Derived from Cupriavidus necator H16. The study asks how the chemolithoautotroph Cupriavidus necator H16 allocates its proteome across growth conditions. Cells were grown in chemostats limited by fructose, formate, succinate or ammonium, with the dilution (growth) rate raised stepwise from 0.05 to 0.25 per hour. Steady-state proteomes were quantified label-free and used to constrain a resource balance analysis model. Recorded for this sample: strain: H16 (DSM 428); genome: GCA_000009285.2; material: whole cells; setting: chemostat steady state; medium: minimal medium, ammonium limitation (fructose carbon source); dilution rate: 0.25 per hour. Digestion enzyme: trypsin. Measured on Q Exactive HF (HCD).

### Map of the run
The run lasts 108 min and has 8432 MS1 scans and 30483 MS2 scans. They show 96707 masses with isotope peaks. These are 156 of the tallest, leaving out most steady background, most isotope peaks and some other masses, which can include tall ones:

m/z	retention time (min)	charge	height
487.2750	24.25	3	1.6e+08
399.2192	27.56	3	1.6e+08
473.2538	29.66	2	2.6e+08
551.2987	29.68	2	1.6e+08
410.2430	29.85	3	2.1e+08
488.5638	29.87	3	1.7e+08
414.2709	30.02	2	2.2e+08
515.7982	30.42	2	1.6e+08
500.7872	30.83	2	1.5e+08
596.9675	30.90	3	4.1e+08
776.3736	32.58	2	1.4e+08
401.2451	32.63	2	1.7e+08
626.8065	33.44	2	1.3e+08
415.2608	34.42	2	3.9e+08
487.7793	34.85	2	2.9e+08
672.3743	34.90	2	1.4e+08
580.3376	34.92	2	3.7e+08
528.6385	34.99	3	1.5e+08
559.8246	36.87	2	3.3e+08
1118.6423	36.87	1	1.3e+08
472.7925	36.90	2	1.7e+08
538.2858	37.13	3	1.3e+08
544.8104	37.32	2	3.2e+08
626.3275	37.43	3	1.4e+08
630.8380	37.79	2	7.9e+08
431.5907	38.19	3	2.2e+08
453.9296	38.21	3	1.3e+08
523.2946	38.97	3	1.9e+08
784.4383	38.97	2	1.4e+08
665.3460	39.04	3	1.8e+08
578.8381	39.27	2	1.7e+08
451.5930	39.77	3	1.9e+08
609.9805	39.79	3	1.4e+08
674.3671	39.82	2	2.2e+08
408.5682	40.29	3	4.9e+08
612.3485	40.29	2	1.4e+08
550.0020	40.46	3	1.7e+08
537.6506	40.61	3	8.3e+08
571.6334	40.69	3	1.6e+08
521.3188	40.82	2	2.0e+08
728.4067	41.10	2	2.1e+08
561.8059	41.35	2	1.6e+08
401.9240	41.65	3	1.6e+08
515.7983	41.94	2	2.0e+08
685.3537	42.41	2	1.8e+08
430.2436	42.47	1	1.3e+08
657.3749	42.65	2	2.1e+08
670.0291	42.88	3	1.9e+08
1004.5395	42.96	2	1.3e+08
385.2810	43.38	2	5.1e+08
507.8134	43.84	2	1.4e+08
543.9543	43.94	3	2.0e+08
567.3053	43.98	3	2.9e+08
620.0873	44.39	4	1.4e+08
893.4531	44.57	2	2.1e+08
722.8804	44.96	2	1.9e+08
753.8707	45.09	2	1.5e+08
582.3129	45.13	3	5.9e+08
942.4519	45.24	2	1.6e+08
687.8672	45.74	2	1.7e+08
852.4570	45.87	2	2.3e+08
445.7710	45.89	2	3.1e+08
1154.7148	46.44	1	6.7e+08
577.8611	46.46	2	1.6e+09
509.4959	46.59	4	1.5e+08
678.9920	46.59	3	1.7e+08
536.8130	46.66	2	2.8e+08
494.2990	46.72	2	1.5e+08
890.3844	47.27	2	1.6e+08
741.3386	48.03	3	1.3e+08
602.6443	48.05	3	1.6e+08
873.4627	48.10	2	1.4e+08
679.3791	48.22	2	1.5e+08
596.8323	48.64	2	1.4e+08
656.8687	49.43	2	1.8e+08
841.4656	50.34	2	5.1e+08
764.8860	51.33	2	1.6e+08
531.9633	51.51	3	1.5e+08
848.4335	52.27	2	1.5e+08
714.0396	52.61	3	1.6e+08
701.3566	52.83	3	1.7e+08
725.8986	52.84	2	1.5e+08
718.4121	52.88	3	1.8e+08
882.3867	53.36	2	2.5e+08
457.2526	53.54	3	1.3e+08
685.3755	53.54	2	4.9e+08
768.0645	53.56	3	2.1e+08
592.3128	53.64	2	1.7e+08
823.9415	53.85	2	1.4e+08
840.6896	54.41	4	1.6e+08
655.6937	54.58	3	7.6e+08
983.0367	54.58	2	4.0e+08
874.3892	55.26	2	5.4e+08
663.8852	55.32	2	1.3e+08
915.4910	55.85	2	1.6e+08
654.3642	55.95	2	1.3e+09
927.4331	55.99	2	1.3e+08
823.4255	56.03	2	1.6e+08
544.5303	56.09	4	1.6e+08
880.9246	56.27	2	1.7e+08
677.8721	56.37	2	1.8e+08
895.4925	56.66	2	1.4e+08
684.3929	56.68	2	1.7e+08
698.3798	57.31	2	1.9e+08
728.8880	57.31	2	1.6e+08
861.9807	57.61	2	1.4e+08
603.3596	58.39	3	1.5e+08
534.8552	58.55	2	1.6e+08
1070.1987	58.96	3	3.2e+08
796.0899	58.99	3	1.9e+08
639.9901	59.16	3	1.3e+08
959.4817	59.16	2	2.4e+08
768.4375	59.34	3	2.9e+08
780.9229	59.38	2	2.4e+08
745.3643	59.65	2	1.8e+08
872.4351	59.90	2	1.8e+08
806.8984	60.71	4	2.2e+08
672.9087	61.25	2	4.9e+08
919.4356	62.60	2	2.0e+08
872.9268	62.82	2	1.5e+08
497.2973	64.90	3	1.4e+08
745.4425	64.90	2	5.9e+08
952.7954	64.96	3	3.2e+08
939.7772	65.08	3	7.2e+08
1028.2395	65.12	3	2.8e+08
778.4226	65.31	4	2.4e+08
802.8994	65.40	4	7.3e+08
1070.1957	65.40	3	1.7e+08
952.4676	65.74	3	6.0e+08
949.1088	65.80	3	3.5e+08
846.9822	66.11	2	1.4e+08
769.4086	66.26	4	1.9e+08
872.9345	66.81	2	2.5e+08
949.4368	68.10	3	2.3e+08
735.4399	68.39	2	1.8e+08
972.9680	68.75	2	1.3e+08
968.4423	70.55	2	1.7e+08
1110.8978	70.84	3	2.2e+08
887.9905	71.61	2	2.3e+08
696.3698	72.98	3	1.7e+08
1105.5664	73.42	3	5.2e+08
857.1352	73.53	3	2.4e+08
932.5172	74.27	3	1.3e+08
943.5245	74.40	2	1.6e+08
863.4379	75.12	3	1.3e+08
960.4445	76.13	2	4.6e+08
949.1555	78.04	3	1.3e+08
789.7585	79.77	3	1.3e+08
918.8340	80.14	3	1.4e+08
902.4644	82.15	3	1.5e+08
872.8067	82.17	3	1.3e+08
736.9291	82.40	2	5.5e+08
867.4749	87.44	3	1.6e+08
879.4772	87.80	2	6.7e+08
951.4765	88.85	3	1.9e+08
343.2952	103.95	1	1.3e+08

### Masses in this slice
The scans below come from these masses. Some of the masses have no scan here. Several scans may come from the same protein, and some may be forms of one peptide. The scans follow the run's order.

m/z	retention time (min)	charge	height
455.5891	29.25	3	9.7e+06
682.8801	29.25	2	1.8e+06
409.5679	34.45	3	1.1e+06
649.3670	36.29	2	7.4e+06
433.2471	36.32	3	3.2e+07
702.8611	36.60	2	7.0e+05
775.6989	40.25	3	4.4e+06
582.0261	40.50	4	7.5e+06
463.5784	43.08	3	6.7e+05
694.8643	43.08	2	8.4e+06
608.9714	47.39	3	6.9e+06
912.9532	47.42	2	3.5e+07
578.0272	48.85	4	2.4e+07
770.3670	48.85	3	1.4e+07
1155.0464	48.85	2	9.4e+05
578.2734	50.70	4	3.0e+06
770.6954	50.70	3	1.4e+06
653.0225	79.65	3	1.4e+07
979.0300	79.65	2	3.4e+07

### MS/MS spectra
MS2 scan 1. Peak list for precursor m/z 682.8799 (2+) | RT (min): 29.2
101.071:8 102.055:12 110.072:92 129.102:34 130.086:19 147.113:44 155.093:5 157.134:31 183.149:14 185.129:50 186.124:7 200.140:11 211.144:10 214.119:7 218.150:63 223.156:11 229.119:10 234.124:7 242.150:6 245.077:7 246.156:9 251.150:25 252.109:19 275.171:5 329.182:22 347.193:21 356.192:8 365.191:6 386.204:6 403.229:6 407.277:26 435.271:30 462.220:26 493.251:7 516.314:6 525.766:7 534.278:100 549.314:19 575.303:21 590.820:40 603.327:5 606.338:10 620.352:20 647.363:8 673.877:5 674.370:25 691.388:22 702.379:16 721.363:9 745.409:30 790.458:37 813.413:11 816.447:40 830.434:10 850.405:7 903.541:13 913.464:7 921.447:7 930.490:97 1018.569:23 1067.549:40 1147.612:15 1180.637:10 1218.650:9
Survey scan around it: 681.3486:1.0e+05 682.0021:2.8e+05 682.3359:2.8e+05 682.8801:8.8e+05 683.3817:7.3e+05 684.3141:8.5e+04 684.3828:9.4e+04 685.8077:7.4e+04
Match: ALLHNAAVIDEAK (99%)
From: Dihydrolipoyl dehydrogenase (pdhL, Q0KBV8)
Fragment annotation: 102.055 (imm E) | 110.072 (imm H) | 129.102 (y1-H2O) | 130.086 (y1-NH3) | 147.113 (y1) | 157.134 (a2) | 185.129 (b2) | 200.140 (y2-H2O) | 218.150 (y2) | 223.156 (internal LH-CO) | 229.119 (internal ID) | 242.150 (internal AAV) | 245.077 (internal DE) | 251.150 (internal LH) | 252.109 (internal HN) | 329.182 (y3-H2O) | 347.193 (y3) | 356.192 (internal NAAV) | 365.191 (internal LHN) | 407.277 (a4) | 435.271 (b4) | 462.220 (y4) | 525.766 (y10-NH3^2+) | 534.278 (y10^2+) | 549.314 (b5) | 575.303 (y5) | 590.820 (y11^2+) | 603.327 (b6-NH3) | 620.352 (b6) | 647.363 (y12^2+) | 673.877 (precursor-H2O^2+) | 674.370 (y6) | 691.388 (b7) | 745.409 (y7) | 790.458 (b8) | 816.447 (y8) | 903.541 (b9) | 913.464 (y9-NH3) | 930.490 (y9) | 1018.569 (b10) | 1067.549 (y10) | 1147.612 (b11) | 1180.637 (y11) | 1218.650 (b12)
Another precursor seems to contribute: ASTQAGEEGAVNVQGEIQQK, 3+, precursor 682.00. Ions: 275.171 (y2) | 403.229 (y3) | 516.314 (y4) | 702.379 (y6) | 830.434 (y7)

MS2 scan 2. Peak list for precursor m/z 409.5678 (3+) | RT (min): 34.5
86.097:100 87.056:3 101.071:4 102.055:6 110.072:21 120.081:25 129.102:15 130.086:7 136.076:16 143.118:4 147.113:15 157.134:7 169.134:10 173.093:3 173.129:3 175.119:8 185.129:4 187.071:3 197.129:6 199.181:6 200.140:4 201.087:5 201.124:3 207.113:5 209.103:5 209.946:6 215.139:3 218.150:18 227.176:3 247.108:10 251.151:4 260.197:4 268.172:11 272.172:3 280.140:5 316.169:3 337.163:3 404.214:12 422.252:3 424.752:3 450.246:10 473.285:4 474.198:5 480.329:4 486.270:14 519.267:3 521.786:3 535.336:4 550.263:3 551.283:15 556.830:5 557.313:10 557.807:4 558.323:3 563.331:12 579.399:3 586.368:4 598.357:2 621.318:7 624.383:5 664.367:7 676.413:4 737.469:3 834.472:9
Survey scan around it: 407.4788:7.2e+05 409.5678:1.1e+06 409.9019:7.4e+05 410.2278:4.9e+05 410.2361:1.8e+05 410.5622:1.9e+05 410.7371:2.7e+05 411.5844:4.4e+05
Match: LAAHGILFGEAK (99%)
From: Dihydrolipoyl dehydrogenase (pdhL, Q0KBV8)
Fragment annotation: 86.097 (imm L/I) | 102.055 (imm E) | 110.072 (imm H) | 120.081 (imm F) | 129.102 (y1-H2O) | 130.086 (y1-NH3) | 147.113 (y1) | 157.134 (a2) | 173.093 (internal EA-CO) | 185.129 (b2) | 187.071 (internal GE) | 199.181 (internal IL-CO) | 200.140 (y2-H2O) | 201.087 (internal EA) | 201.124 (y2-NH3) | 209.103 (internal AH) | 218.150 (y2) | 227.176 (internal IL) | 280.140 (internal AAH) | 337.163 (internal AAHG) | 404.214 (y4) | 422.252 (a5) | 450.246 (b5) | 486.270 (y9^2+) | 521.786 (y10^2+) | 535.336 (a6) | 551.283 (y5) | 563.331 (b6) | 664.367 (y6) | 676.413 (b7) | 834.472 (y8)

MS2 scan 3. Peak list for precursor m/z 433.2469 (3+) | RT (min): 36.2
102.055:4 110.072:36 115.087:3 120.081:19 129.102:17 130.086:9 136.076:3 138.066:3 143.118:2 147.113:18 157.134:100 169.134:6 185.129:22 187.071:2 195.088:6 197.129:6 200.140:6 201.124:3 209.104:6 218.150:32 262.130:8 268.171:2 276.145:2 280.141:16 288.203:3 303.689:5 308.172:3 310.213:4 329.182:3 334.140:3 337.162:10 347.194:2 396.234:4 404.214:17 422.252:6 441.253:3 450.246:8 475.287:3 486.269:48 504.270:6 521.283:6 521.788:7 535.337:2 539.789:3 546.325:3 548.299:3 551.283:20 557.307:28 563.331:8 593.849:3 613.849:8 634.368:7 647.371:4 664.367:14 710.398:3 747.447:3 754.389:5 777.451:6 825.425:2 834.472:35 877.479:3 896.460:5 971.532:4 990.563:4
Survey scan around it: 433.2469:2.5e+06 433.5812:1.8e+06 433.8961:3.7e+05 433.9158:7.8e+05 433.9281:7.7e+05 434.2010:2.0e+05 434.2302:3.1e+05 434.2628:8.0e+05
Relative to scan 2, this peptide measures about 71.04 Da heavier. Shared peaks include scan 2's y1, y2, y4, y5, y6, y8, y9^2+ and y10^2+. Moved by the same mass: that scan's b5 to 521.283 (b6 here), b6 to 634.368 (b7 here), b7 to 747.447 (b8 here).
Match: ALAAHGILFGEAK (99%)
From: Dihydrolipoyl dehydrogenase (pdhL, Q0KBV8)
Fragment annotation: 102.055 (imm E) | 110.072 (imm H) | 120.081 (imm F) | 129.102 (y1-H2O) | 130.086 (y1-NH3) | 147.113 (y1) | 157.134 (a2) | 185.129 (b2) | 187.071 (internal GE) | 195.088 (internal HG) | 200.140 (y2-H2O) | 201.124 (y2-NH3) | 209.104 (internal AH) | 218.150 (y2) | 276.145 (y5^2+) | 280.141 (internal AAH) | 308.172 (internal HGI) | 329.182 (y3-H2O) | 334.140 (internal FGE) | 337.162 (internal AAHG) | 347.194 (y3) | 404.214 (y4) | 486.269 (y9^2+) | 521.283 (b6) | 521.788 (y10^2+) | 548.299 (y11-H2O^2+) | 551.283 (y5) | 557.307 (y11^2+) | 613.849 (y12^2+) | 634.368 (b7) | 664.367 (y6) | 747.447 (b8) | 777.451 (y7) | 834.472 (y8) | 971.532 (y9)

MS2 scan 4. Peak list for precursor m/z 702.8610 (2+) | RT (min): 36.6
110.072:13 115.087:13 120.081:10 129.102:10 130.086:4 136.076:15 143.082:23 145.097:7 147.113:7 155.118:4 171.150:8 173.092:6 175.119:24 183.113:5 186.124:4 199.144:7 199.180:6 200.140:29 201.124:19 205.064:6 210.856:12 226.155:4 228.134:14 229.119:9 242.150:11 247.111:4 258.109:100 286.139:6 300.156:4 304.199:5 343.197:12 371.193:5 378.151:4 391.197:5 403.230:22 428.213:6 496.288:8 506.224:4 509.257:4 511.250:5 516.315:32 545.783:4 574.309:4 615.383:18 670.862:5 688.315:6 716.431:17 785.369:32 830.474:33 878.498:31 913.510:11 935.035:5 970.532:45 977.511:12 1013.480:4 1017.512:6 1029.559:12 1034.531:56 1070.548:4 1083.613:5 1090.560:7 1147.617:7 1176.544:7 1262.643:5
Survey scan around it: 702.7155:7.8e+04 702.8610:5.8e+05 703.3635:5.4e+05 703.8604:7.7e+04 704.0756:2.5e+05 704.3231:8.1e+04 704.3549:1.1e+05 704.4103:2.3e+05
Match: AADLGM(+15.99)NTVLVER (99%)
From: Dihydrolipoyl dehydrogenase (pdhL, Q0KBV8)
Fragment annotation: 115.087 (a2) | 143.082 (b2) | 175.119 (y1) | 183.113 (internal TV-H2O) | 201.124 (internal TV) | 205.064 (internal GM(+15.99)) | 229.119 (internal DL) | 258.109 (b3) | 286.139 (internal DLG) | 300.156 (internal ADL) | 343.197 (a4) | 371.193 (b4) | 403.230 (y3) | 428.213 (b5) | 509.257 (y9-NH3^2+) | 511.250 (b6-CH4SO) | 516.315 (y4) | 574.309 (y10^2+) | 615.383 (y5) | 670.862 (precursor-CH4SO^2+) | 716.431 (y6) | 830.474 (y7) | 913.510 (y8-CH4SO) | 970.532 (y9-CH4SO) | 977.511 (y8) | 1017.512 (y9-NH3) | 1034.531 (y9) | 1083.613 (y10-CH4SO) | 1147.617 (y10) | 1262.643 (y11)

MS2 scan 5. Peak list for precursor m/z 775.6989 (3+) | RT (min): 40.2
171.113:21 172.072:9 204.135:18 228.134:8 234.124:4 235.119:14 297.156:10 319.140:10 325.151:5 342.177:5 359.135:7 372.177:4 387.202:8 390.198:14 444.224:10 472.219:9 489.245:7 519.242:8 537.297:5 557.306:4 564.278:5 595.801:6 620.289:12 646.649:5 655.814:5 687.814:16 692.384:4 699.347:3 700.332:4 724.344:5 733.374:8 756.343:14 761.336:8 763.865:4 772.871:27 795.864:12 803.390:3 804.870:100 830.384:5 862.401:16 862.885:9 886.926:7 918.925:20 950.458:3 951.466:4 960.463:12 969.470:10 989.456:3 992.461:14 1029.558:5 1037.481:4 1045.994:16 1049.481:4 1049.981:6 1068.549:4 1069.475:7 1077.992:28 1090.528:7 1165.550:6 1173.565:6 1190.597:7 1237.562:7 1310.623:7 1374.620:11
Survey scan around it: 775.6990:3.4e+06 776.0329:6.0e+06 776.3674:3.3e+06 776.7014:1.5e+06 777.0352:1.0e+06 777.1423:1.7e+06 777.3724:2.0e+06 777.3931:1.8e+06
Match: GIGNFLDPHHM(+15.99)EVELTEGEGK (99%)
From: Dihydrolipoyl dehydrogenase (pdhL, Q0KBV8)
Fragment annotation: 171.113 (b2) | 172.072 (internal GN) | 204.135 (y2) | 228.134 (b3) | 235.119 (internal PH) | 319.140 (internal GNF) | 325.151 (b4-NH3) | 342.177 (b4) | 372.177 (internal PHH) | 390.198 (y4) | 472.219 (b5-NH3) | 489.245 (b5) | 519.242 (y5) | 620.289 (y6) | 655.814 (y12-CH4SO^2+) | 687.814 (y12^2+) | 699.347 (b7-H2O) | 700.332 (b7-NH3) | 724.344 (y13-CH4SO^2+) | 733.374 (y7) | 756.343 (y13^2+) | 772.871 (y14-CH4SO^2+) | 795.864 (y14-H2O^2+) | 804.870 (y14^2+) | 886.926 (y16-CH4SO^2+) | 918.925 (y16^2+) | 951.466 (b9) | 960.463 (y17-CH4SO^2+) | 992.461 (y17^2+) | 1045.994 (y19-CH4SO^2+) | 1049.481 (y18^2+) | 1049.981 (y18^2+ M+1) | 1069.475 (y19-NH3^2+) | 1077.992 (y19^2+) | 1090.528 (y10) | 1173.565 (y11-CH4SO) | 1237.562 (y11) | 1310.623 (y12-CH4SO) | 1374.620 (y12)

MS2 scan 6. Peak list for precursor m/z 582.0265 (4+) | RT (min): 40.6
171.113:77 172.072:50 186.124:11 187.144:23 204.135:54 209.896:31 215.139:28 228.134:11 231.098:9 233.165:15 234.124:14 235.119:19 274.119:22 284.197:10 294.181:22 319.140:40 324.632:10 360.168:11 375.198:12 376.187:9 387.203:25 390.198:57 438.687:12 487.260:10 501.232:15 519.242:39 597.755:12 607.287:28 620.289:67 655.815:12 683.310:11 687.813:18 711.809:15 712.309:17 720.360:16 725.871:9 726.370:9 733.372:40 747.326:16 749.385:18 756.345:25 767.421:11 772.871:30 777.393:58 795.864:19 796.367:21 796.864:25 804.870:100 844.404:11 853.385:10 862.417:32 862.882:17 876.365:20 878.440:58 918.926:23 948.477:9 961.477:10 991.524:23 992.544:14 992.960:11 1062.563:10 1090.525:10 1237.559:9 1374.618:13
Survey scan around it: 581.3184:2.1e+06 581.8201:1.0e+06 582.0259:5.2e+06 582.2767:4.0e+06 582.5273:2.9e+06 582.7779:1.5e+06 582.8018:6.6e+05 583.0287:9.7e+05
Same neutral mass as scan 5, at another charge and at about the same time. Recurring here: that scan's y7, y10, y11, y12, y12^2+, y13^2+, y14^2+ and y16^2+.
Match: GIGNFLDPHHM(+15.99)EVELTEGEGK (99%)
From: Dihydrolipoyl dehydrogenase (pdhL, Q0KBV8)
Fragment annotation: 171.113 (b2) | 172.072 (internal GN) | 186.124 (y2-H2O) | 187.144 (internal LT-CO) | 204.135 (y2) | 215.139 (internal LT) | 228.134 (b3) | 231.098 (internal TE) | 235.119 (internal PH) | 319.140 (internal GNF) | 376.187 (internal FLD) | 390.198 (y4) | 501.232 (y5-H2O) | 519.242 (y5) | 620.289 (y6) | 655.815 (y12-CH4SO^2+) | 687.813 (y12^2+) | 733.372 (y7) | 747.326 (internal PHHM(+15.99)EV) | 756.345 (y13^2+) | 772.871 (y14-CH4SO^2+) | 795.864 (y14-H2O^2+) | 796.367 (y14-H2O^2+ M+1) | 796.864 (b14^2+) | 804.870 (y14^2+) | 844.404 (y8-H2O) | 853.385 (y15-H2O^2+) | 862.417 (y8) | 918.926 (y16^2+) | 961.477 (y9) | 1090.525 (y10) | 1237.559 (y11) | 1374.618 (y12)

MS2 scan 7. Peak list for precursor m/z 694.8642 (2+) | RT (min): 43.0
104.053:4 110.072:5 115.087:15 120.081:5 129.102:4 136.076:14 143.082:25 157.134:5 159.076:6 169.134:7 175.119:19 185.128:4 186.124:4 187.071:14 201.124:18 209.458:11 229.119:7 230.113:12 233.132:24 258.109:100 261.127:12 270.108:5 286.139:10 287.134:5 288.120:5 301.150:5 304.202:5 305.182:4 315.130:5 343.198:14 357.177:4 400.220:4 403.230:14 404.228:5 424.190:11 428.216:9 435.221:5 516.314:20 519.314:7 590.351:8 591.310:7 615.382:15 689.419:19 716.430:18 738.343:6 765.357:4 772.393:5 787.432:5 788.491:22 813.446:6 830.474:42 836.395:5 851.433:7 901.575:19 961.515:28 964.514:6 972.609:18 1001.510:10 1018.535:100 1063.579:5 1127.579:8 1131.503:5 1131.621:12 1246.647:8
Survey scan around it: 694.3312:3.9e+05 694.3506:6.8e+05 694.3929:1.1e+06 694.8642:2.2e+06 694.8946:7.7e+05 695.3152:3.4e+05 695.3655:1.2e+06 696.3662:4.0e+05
Relative to scan 4, the neutral mass is about 15.99 Da lighter. The peaks in common include that scan's b3, b5, y1, y3, y4, y5, y6 and y7. Shifted by that mass: scan 4's y8 to 961.515, y9 to 1018.535, y10 to 1131.621, y11 to 1246.647.
Match: AADLGMNTVLVER (99%)
From: Dihydrolipoyl dehydrogenase (pdhL, Q0KBV8)
Fragment annotation: 104.053 (imm M) | 115.087 (a2) | 143.082 (b2) | 175.119 (y1) | 201.124 (internal TV) | 229.119 (internal DL) | 230.113 (a3) | 258.109 (b3) | 286.139 (internal DLG) | 287.134 (y2-NH3) | 357.177 (internal ADLG) | 400.220 (a5) | 403.230 (y3) | 428.216 (b5) | 516.314 (y4) | 615.382 (y5) | 716.430 (y6) | 813.446 (y7-NH3) | 830.474 (y7) | 961.515 (y8) | 1001.510 (y9-NH3) | 1018.535 (y9) | 1131.621 (y10) | 1246.647 (y11)
Another precursor seems to contribute: GETQALVVATLGTK, 2+, precursor 694.39. Ions: 187.071 (b2) | 288.120 (b3) | 305.182 (y3) | 519.314 (y5) | 590.351 (y6) | 689.419 (y7) | 788.491 (y8) | 901.575 (y9) | 972.609 (y10)

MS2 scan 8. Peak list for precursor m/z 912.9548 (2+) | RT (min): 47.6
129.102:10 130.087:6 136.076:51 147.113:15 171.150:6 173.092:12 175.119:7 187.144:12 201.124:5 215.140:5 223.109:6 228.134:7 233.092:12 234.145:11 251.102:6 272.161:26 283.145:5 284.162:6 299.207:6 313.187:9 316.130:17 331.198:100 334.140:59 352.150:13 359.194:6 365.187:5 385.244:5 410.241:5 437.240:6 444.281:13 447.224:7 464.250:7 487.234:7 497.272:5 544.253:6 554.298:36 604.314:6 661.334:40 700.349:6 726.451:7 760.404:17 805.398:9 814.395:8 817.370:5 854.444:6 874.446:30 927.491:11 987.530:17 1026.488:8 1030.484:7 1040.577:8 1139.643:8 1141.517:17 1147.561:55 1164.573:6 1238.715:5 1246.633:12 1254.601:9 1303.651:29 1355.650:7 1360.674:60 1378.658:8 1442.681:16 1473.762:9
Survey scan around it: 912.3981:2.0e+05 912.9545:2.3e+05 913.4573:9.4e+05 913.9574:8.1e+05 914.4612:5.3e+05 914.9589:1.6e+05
Match: YSTLGGVC(+57.02)LNVGC(+57.02)IPSK (99%)
From: Dihydrolipoyl dehydrogenase (pdhL, Q0KBV8)
Fragment annotation: 129.102 (y1-H2O) | 130.087 (y1-NH3) | 136.076 (imm Y) | 147.113 (y1) | 187.144 (internal TL-CO) | 215.140 (internal TL) | 223.109 (a2) | 228.134 (internal LN) | 233.092 (b2-H2O) | 234.145 (y2) | 251.102 (b2) | 272.161 (internal TLG) | 313.187 (y3-H2O) | 331.198 (y3) | 334.140 (b3-H2O) | 352.150 (b3) | 359.194 (internal STLG) | 444.281 (y4) | 447.224 (b4-H2O) | 487.234 (internal VC(+57.02)LN) | 604.314 (y5) | 661.334 (y6) | 760.404 (y7) | 874.446 (y8) | 987.530 (y9) | 1147.561 (y10) | 1164.573 (b11) | 1246.633 (y11) | 1303.651 (y12) | 1360.674 (y13) | 1473.762 (y14)

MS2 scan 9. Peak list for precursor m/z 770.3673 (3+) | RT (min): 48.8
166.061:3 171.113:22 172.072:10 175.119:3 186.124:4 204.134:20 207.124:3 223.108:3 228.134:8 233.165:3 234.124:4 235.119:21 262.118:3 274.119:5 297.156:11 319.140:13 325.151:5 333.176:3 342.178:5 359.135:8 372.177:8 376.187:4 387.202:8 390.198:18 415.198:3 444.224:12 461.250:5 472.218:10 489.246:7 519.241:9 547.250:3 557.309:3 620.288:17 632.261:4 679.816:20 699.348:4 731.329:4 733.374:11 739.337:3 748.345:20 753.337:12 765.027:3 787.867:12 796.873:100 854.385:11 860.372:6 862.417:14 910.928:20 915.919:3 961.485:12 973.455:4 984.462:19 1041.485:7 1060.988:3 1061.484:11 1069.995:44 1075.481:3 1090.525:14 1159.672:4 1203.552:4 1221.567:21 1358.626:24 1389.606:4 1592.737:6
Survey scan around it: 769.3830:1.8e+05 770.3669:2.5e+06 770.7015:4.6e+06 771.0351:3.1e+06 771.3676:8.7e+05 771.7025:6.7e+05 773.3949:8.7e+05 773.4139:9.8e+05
Against scan 5, the neutral mass is about 15.99 Da lighter. The peaks in common include that scan's b4, b5, y2, y4, y5, y6, y7 and y10. Moved by the same mass, divided by the ion's charge: that scan's y11 to 1221.567, y12 to 1358.626, y12^2+ to 679.816, y13^2+ to 748.345, y14^2+ to 796.873.
Match: GIGNFLDPHHMEVELTEGEGK (99%)
From: Dihydrolipoyl dehydrogenase (pdhL, Q0KBV8)
Fragment annotation: 171.113 (b2) | 172.072 (internal GN) | 186.124 (y2-H2O) | 204.134 (y2) | 207.124 (internal PH-CO) | 228.134 (b3) | 234.124 (internal NF-CO) | 235.119 (internal PH) | 262.118 (internal NF) | 319.140 (internal GNF) | 325.151 (b4-NH3) | 333.176 (y3) | 342.178 (b4) | 372.177 (internal PHH) | 376.187 (internal FLD) | 390.198 (y4) | 461.250 (a5) | 472.218 (b5-NH3) | 489.246 (b5) | 519.241 (y5) | 620.288 (y6) | 632.261 (internal PHHME) | 679.816 (y12^2+) | 699.348 (b7-H2O) | 731.329 (internal PHHMEV) | 733.374 (y7) | 739.337 (y13-H2O^2+) | 748.345 (y13^2+) | 787.867 (y14-H2O^2+) | 796.873 (y14^2+) | 854.385 (y15^2+) | 862.417 (y8) | 910.928 (y16^2+) | 961.485 (y9) | 984.462 (y17^2+) | 1041.485 (y18^2+) | 1060.988 (y19-H2O^2+) | 1061.484 (y19-NH3^2+) | 1069.995 (y19^2+) | 1090.525 (y10) | 1203.552 (y11-H2O) | 1221.567 (y11) | 1358.626 (y12) | 1592.737 (y14)

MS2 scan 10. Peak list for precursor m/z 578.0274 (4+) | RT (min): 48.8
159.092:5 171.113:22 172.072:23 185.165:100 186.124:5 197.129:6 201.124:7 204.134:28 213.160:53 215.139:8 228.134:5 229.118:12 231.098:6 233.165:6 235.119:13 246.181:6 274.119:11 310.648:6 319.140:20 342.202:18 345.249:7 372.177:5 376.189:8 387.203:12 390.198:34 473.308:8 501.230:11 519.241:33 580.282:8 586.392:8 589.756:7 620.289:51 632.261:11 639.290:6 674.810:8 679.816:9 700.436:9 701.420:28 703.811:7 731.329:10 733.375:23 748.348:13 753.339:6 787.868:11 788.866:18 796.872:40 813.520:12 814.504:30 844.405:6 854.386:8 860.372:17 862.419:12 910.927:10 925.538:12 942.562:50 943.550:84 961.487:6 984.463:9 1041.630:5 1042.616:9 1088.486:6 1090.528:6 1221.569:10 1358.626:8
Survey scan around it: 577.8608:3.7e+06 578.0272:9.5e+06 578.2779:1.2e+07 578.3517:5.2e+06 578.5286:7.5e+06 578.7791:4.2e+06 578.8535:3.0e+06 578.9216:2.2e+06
The same neutral mass as scan 9, at another charge and at about the same time. The peaks in common include scan 9's y11, y12, y12^2+, y13^2+, y14^2+, y15^2+, y16^2+ and y17^2+.
Match: GIGNFLDPHHMEVELTEGEGK (99%)
From: Dihydrolipoyl dehydrogenase (pdhL, Q0KBV8)
Fragment annotation: 171.113 (b2) | 186.124 (y2-H2O) | 204.134 (y2) | 228.134 (b3) | 310.648 (y6^2+) | 319.140 (internal GNF) | 372.177 (internal PHH) | 376.189 (internal FLD) | 390.198 (y4) | 501.230 (y5-H2O) | 519.241 (y5) | 620.289 (y6) | 632.261 (internal PHHME) | 674.810 (b12^2+) | 679.816 (y12^2+) | 731.329 (internal PHHMEV) | 733.375 (y7) | 748.348 (y13^2+) | 787.868 (y14-H2O^2+) | 788.866 (b14^2+) | 796.872 (y14^2+) | 844.405 (y8-H2O) | 854.386 (y15^2+) | 862.419 (y8) | 910.927 (y16^2+) | 961.487 (y9) | 984.463 (y17^2+) | 1090.528 (y10) | 1221.569 (y11) | 1358.626 (y12)
Another precursor seems to contribute: LVELNLQVVK, 2+, precursor 577.86. Ions: 213.160 (b2) | 246.181 (y2) | 342.202 (b3) | 345.249 (y3) | 473.308 (y4) | 586.392 (y5) | 700.436 (y6) | 813.520 (y7) | 942.562 (y8) | 1041.630 (y9)

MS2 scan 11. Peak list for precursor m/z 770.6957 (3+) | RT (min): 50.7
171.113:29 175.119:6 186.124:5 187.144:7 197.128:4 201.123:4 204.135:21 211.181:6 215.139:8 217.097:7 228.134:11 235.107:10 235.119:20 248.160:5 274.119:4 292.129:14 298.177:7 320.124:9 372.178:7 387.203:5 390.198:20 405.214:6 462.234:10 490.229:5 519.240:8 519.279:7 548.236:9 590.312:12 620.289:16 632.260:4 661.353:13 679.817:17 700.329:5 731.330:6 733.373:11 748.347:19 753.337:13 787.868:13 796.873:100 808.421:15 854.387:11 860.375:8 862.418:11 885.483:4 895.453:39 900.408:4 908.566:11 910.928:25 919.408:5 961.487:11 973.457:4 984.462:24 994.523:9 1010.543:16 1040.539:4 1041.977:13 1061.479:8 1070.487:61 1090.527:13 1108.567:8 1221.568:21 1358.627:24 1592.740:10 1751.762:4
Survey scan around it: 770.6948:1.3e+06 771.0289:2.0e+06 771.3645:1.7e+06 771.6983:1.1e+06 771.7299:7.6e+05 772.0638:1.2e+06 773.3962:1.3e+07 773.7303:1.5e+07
Compared with scan 10, the neutral mass is about 0.98 Da heavier. Recurring here: scan 10's y11, y12, y12^2+, y13^2+, y14^2+, y15^2+, y16^2+ and y17^2+.
Match: GIGN(+0.98)FLDPHHMEVELTEGEGK (99%)
From: Dihydrolipoyl dehydrogenase (pdhL, Q0KBV8)
Fragment annotation: 171.113 (b2) | 186.124 (y2-H2O) | 187.144 (internal LT-CO) | 197.128 (internal LT-H2O) | 204.135 (y2) | 215.139 (internal LT) | 228.134 (b3) | 235.119 (internal PH) | 320.124 (internal GN(+0.98)F) | 372.178 (internal PHH) | 390.198 (y4) | 462.234 (a5) | 490.229 (b5) | 519.240 (y5) | 620.289 (y6) | 632.260 (internal PHHME) | 679.817 (y12^2+) | 700.329 (b7-H2O) | 731.330 (internal PHHMEV) | 733.373 (y7) | 748.347 (y13^2+) | 787.868 (y14-H2O^2+) | 796.873 (y14^2+) | 854.387 (y15^2+) | 862.418 (y8) | 910.928 (y16^2+) | 961.487 (y9) | 984.462 (y17^2+) | 1041.977 (y18^2+) | 1061.479 (y19-H2O^2+) | 1070.487 (y19^2+) | 1090.527 (y10) | 1221.568 (y11) | 1358.627 (y12) | 1592.740 (y14)

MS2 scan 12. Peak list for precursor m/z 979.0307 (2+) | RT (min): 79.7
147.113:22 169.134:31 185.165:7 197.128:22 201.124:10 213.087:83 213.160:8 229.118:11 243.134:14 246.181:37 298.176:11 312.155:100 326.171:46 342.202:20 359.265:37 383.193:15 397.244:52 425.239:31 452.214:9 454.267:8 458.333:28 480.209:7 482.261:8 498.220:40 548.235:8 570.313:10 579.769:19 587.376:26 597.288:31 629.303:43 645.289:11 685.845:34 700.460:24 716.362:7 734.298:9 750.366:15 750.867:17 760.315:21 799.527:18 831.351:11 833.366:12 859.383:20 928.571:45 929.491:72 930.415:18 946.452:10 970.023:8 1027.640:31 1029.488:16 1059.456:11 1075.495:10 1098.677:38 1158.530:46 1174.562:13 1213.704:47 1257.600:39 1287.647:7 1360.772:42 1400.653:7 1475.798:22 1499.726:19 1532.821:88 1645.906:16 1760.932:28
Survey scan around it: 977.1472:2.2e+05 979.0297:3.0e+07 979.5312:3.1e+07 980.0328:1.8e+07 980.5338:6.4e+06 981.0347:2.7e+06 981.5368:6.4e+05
Match: VPDIGDFDAVEVIEVLVK (99%)
From: Dihydrolipoyl dehydrogenase (pdhL, Q0KBV8)
Fragment annotation: 147.113 (y1) | 169.134 (a2) | 185.165 (internal VI-CO) | 197.128 (b2) | 201.124 (internal DI-CO) | 213.087 (internal PD) | 213.160 (internal VI) | 229.118 (internal DI) | 243.134 (internal IE) | 246.181 (y2) | 312.155 (b3) | 326.171 (internal PDI) | 342.202 (internal EVI) | 359.265 (y3) | 383.193 (internal PDIG) | 397.244 (a4) | 425.239 (b4) | 454.267 (a5) | 458.333 (y4) | 482.261 (b5) | 498.220 (internal PDIGD) | 587.376 (y5) | 597.288 (b6) | 645.289 (internal PDIGDF) | 700.460 (y6) | 799.527 (y7) | 859.383 (b8) | 928.571 (y8) | 929.491 (y17^2+) | 930.415 (b9) | 970.023 (precursor-H2O^2+) | 1027.640 (y9) | 1029.488 (b10) | 1098.677 (y10) | 1158.530 (b11) | 1213.704 (y11) | 1257.600 (b12) | 1360.772 (y12) | 1475.798 (y13) | 1499.726 (b14) | 1532.821 (y14) | 1645.906 (y15) | 1760.932 (y16)

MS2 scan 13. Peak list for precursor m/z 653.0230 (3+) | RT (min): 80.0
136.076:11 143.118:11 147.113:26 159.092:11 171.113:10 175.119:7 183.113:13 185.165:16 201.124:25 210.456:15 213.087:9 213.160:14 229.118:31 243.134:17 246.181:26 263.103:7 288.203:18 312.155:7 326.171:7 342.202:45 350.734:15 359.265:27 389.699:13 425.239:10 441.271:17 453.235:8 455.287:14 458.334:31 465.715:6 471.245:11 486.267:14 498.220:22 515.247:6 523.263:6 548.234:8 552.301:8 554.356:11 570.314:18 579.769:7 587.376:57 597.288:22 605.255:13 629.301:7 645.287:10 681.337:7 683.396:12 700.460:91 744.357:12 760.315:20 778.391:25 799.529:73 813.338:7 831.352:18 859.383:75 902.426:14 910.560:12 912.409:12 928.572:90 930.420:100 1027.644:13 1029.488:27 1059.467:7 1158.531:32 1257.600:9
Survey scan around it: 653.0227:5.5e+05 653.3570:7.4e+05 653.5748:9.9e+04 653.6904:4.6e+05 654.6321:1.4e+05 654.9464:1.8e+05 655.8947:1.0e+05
The same neutral mass as scan 12, in a different charge state and at about the same time. Recurring here: scan 12's y2, y3, y4, y5, y6, y7, y8 and y9.
Match: VPDIGDFDAVEVIEVLVK (90%); else PVDIGDFDAVEVIEVLVK (10%)
The peaks leave doubt about the order of one residue pair.
From: Dihydrolipoyl dehydrogenase (pdhL, Q0KBV8)
Fragment annotation (best match): 143.118 (internal IG-CO) | 147.113 (y1) | 171.113 (internal IG) | 185.165 (internal VI-CO) | 201.124 (internal DI-CO) | 213.087 (internal PD) | 213.160 (internal VI) | 229.118 (internal DI) | 243.134 (internal IE) | 246.181 (y2) | 263.103 (internal DF) | 312.155 (b3) | 326.171 (internal PDI) | 342.202 (internal EVI) | 350.734 (y6^2+) | 359.265 (y3) | 425.239 (b4) | 441.271 (internal VEVI) | 455.287 (internal IEVL) | 458.334 (y4) | 471.245 (internal EVIE) | 498.220 (internal PDIGD) | 587.376 (y5) | 597.288 (b6) | 645.287 (internal PDIGDF) | 700.460 (y6) | 744.357 (b7) | 799.529 (y7) | 859.383 (b8) | 902.426 (a9) | 910.560 (y8-H2O) | 912.409 (b9-H2O) | 928.572 (y8) | 930.420 (b9) | 1027.644 (y9) | 1029.488 (b10) | 1158.531 (b11) | 1257.600 (b12)

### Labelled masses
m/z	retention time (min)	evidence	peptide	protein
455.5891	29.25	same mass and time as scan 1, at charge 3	ALLHNAAVIDEAK	pdhL
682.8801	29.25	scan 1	ALLHNAAVIDEAK	pdhL
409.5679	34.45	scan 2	LAAHGILFGEAK	pdhL
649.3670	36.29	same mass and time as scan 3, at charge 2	ALAAHGILFGEAK	pdhL
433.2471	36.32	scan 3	ALAAHGILFGEAK	pdhL
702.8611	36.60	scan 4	AADLGM(+15.99)NTVLVER	pdhL
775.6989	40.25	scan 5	GIGNFLDPHHM(+15.99)EVELTEGEGK	pdhL
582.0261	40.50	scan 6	GIGNFLDPHHM(+15.99)EVELTEGEGK	pdhL
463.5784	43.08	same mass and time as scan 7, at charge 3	AADLGMNTVLVER	pdhL
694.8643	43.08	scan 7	AADLGMNTVLVER	pdhL
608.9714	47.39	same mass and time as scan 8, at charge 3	YSTLGGVC(+57.02)LNVGC(+57.02)IPSK	pdhL
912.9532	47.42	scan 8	YSTLGGVC(+57.02)LNVGC(+57.02)IPSK	pdhL
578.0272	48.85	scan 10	GIGNFLDPHHMEVELTEGEGK	pdhL
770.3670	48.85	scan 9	GIGNFLDPHHMEVELTEGEGK	pdhL
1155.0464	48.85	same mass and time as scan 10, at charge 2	GIGNFLDPHHMEVELTEGEGK	pdhL
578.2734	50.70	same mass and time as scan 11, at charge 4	GIGN(+0.98)FLDPHHMEVELTEGEGK	pdhL
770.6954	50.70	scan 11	GIGN(+0.98)FLDPHHMEVELTEGEGK	pdhL
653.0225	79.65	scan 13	VPDIGDFDAVEVIEVLVK	pdhL
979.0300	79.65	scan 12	VPDIGDFDAVEVIEVLVK	pdhL

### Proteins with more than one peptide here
- Scans 1, 2, 3, 4, 5, 6, 7, 8, 9, 10, 11, 12 and 13: 7 peptides of Dihydrolipoyl dehydrogenase (pdhL, Q0KBV8). These scans cover residues 8-25, 139-194 and 229-249 of its 594 residues.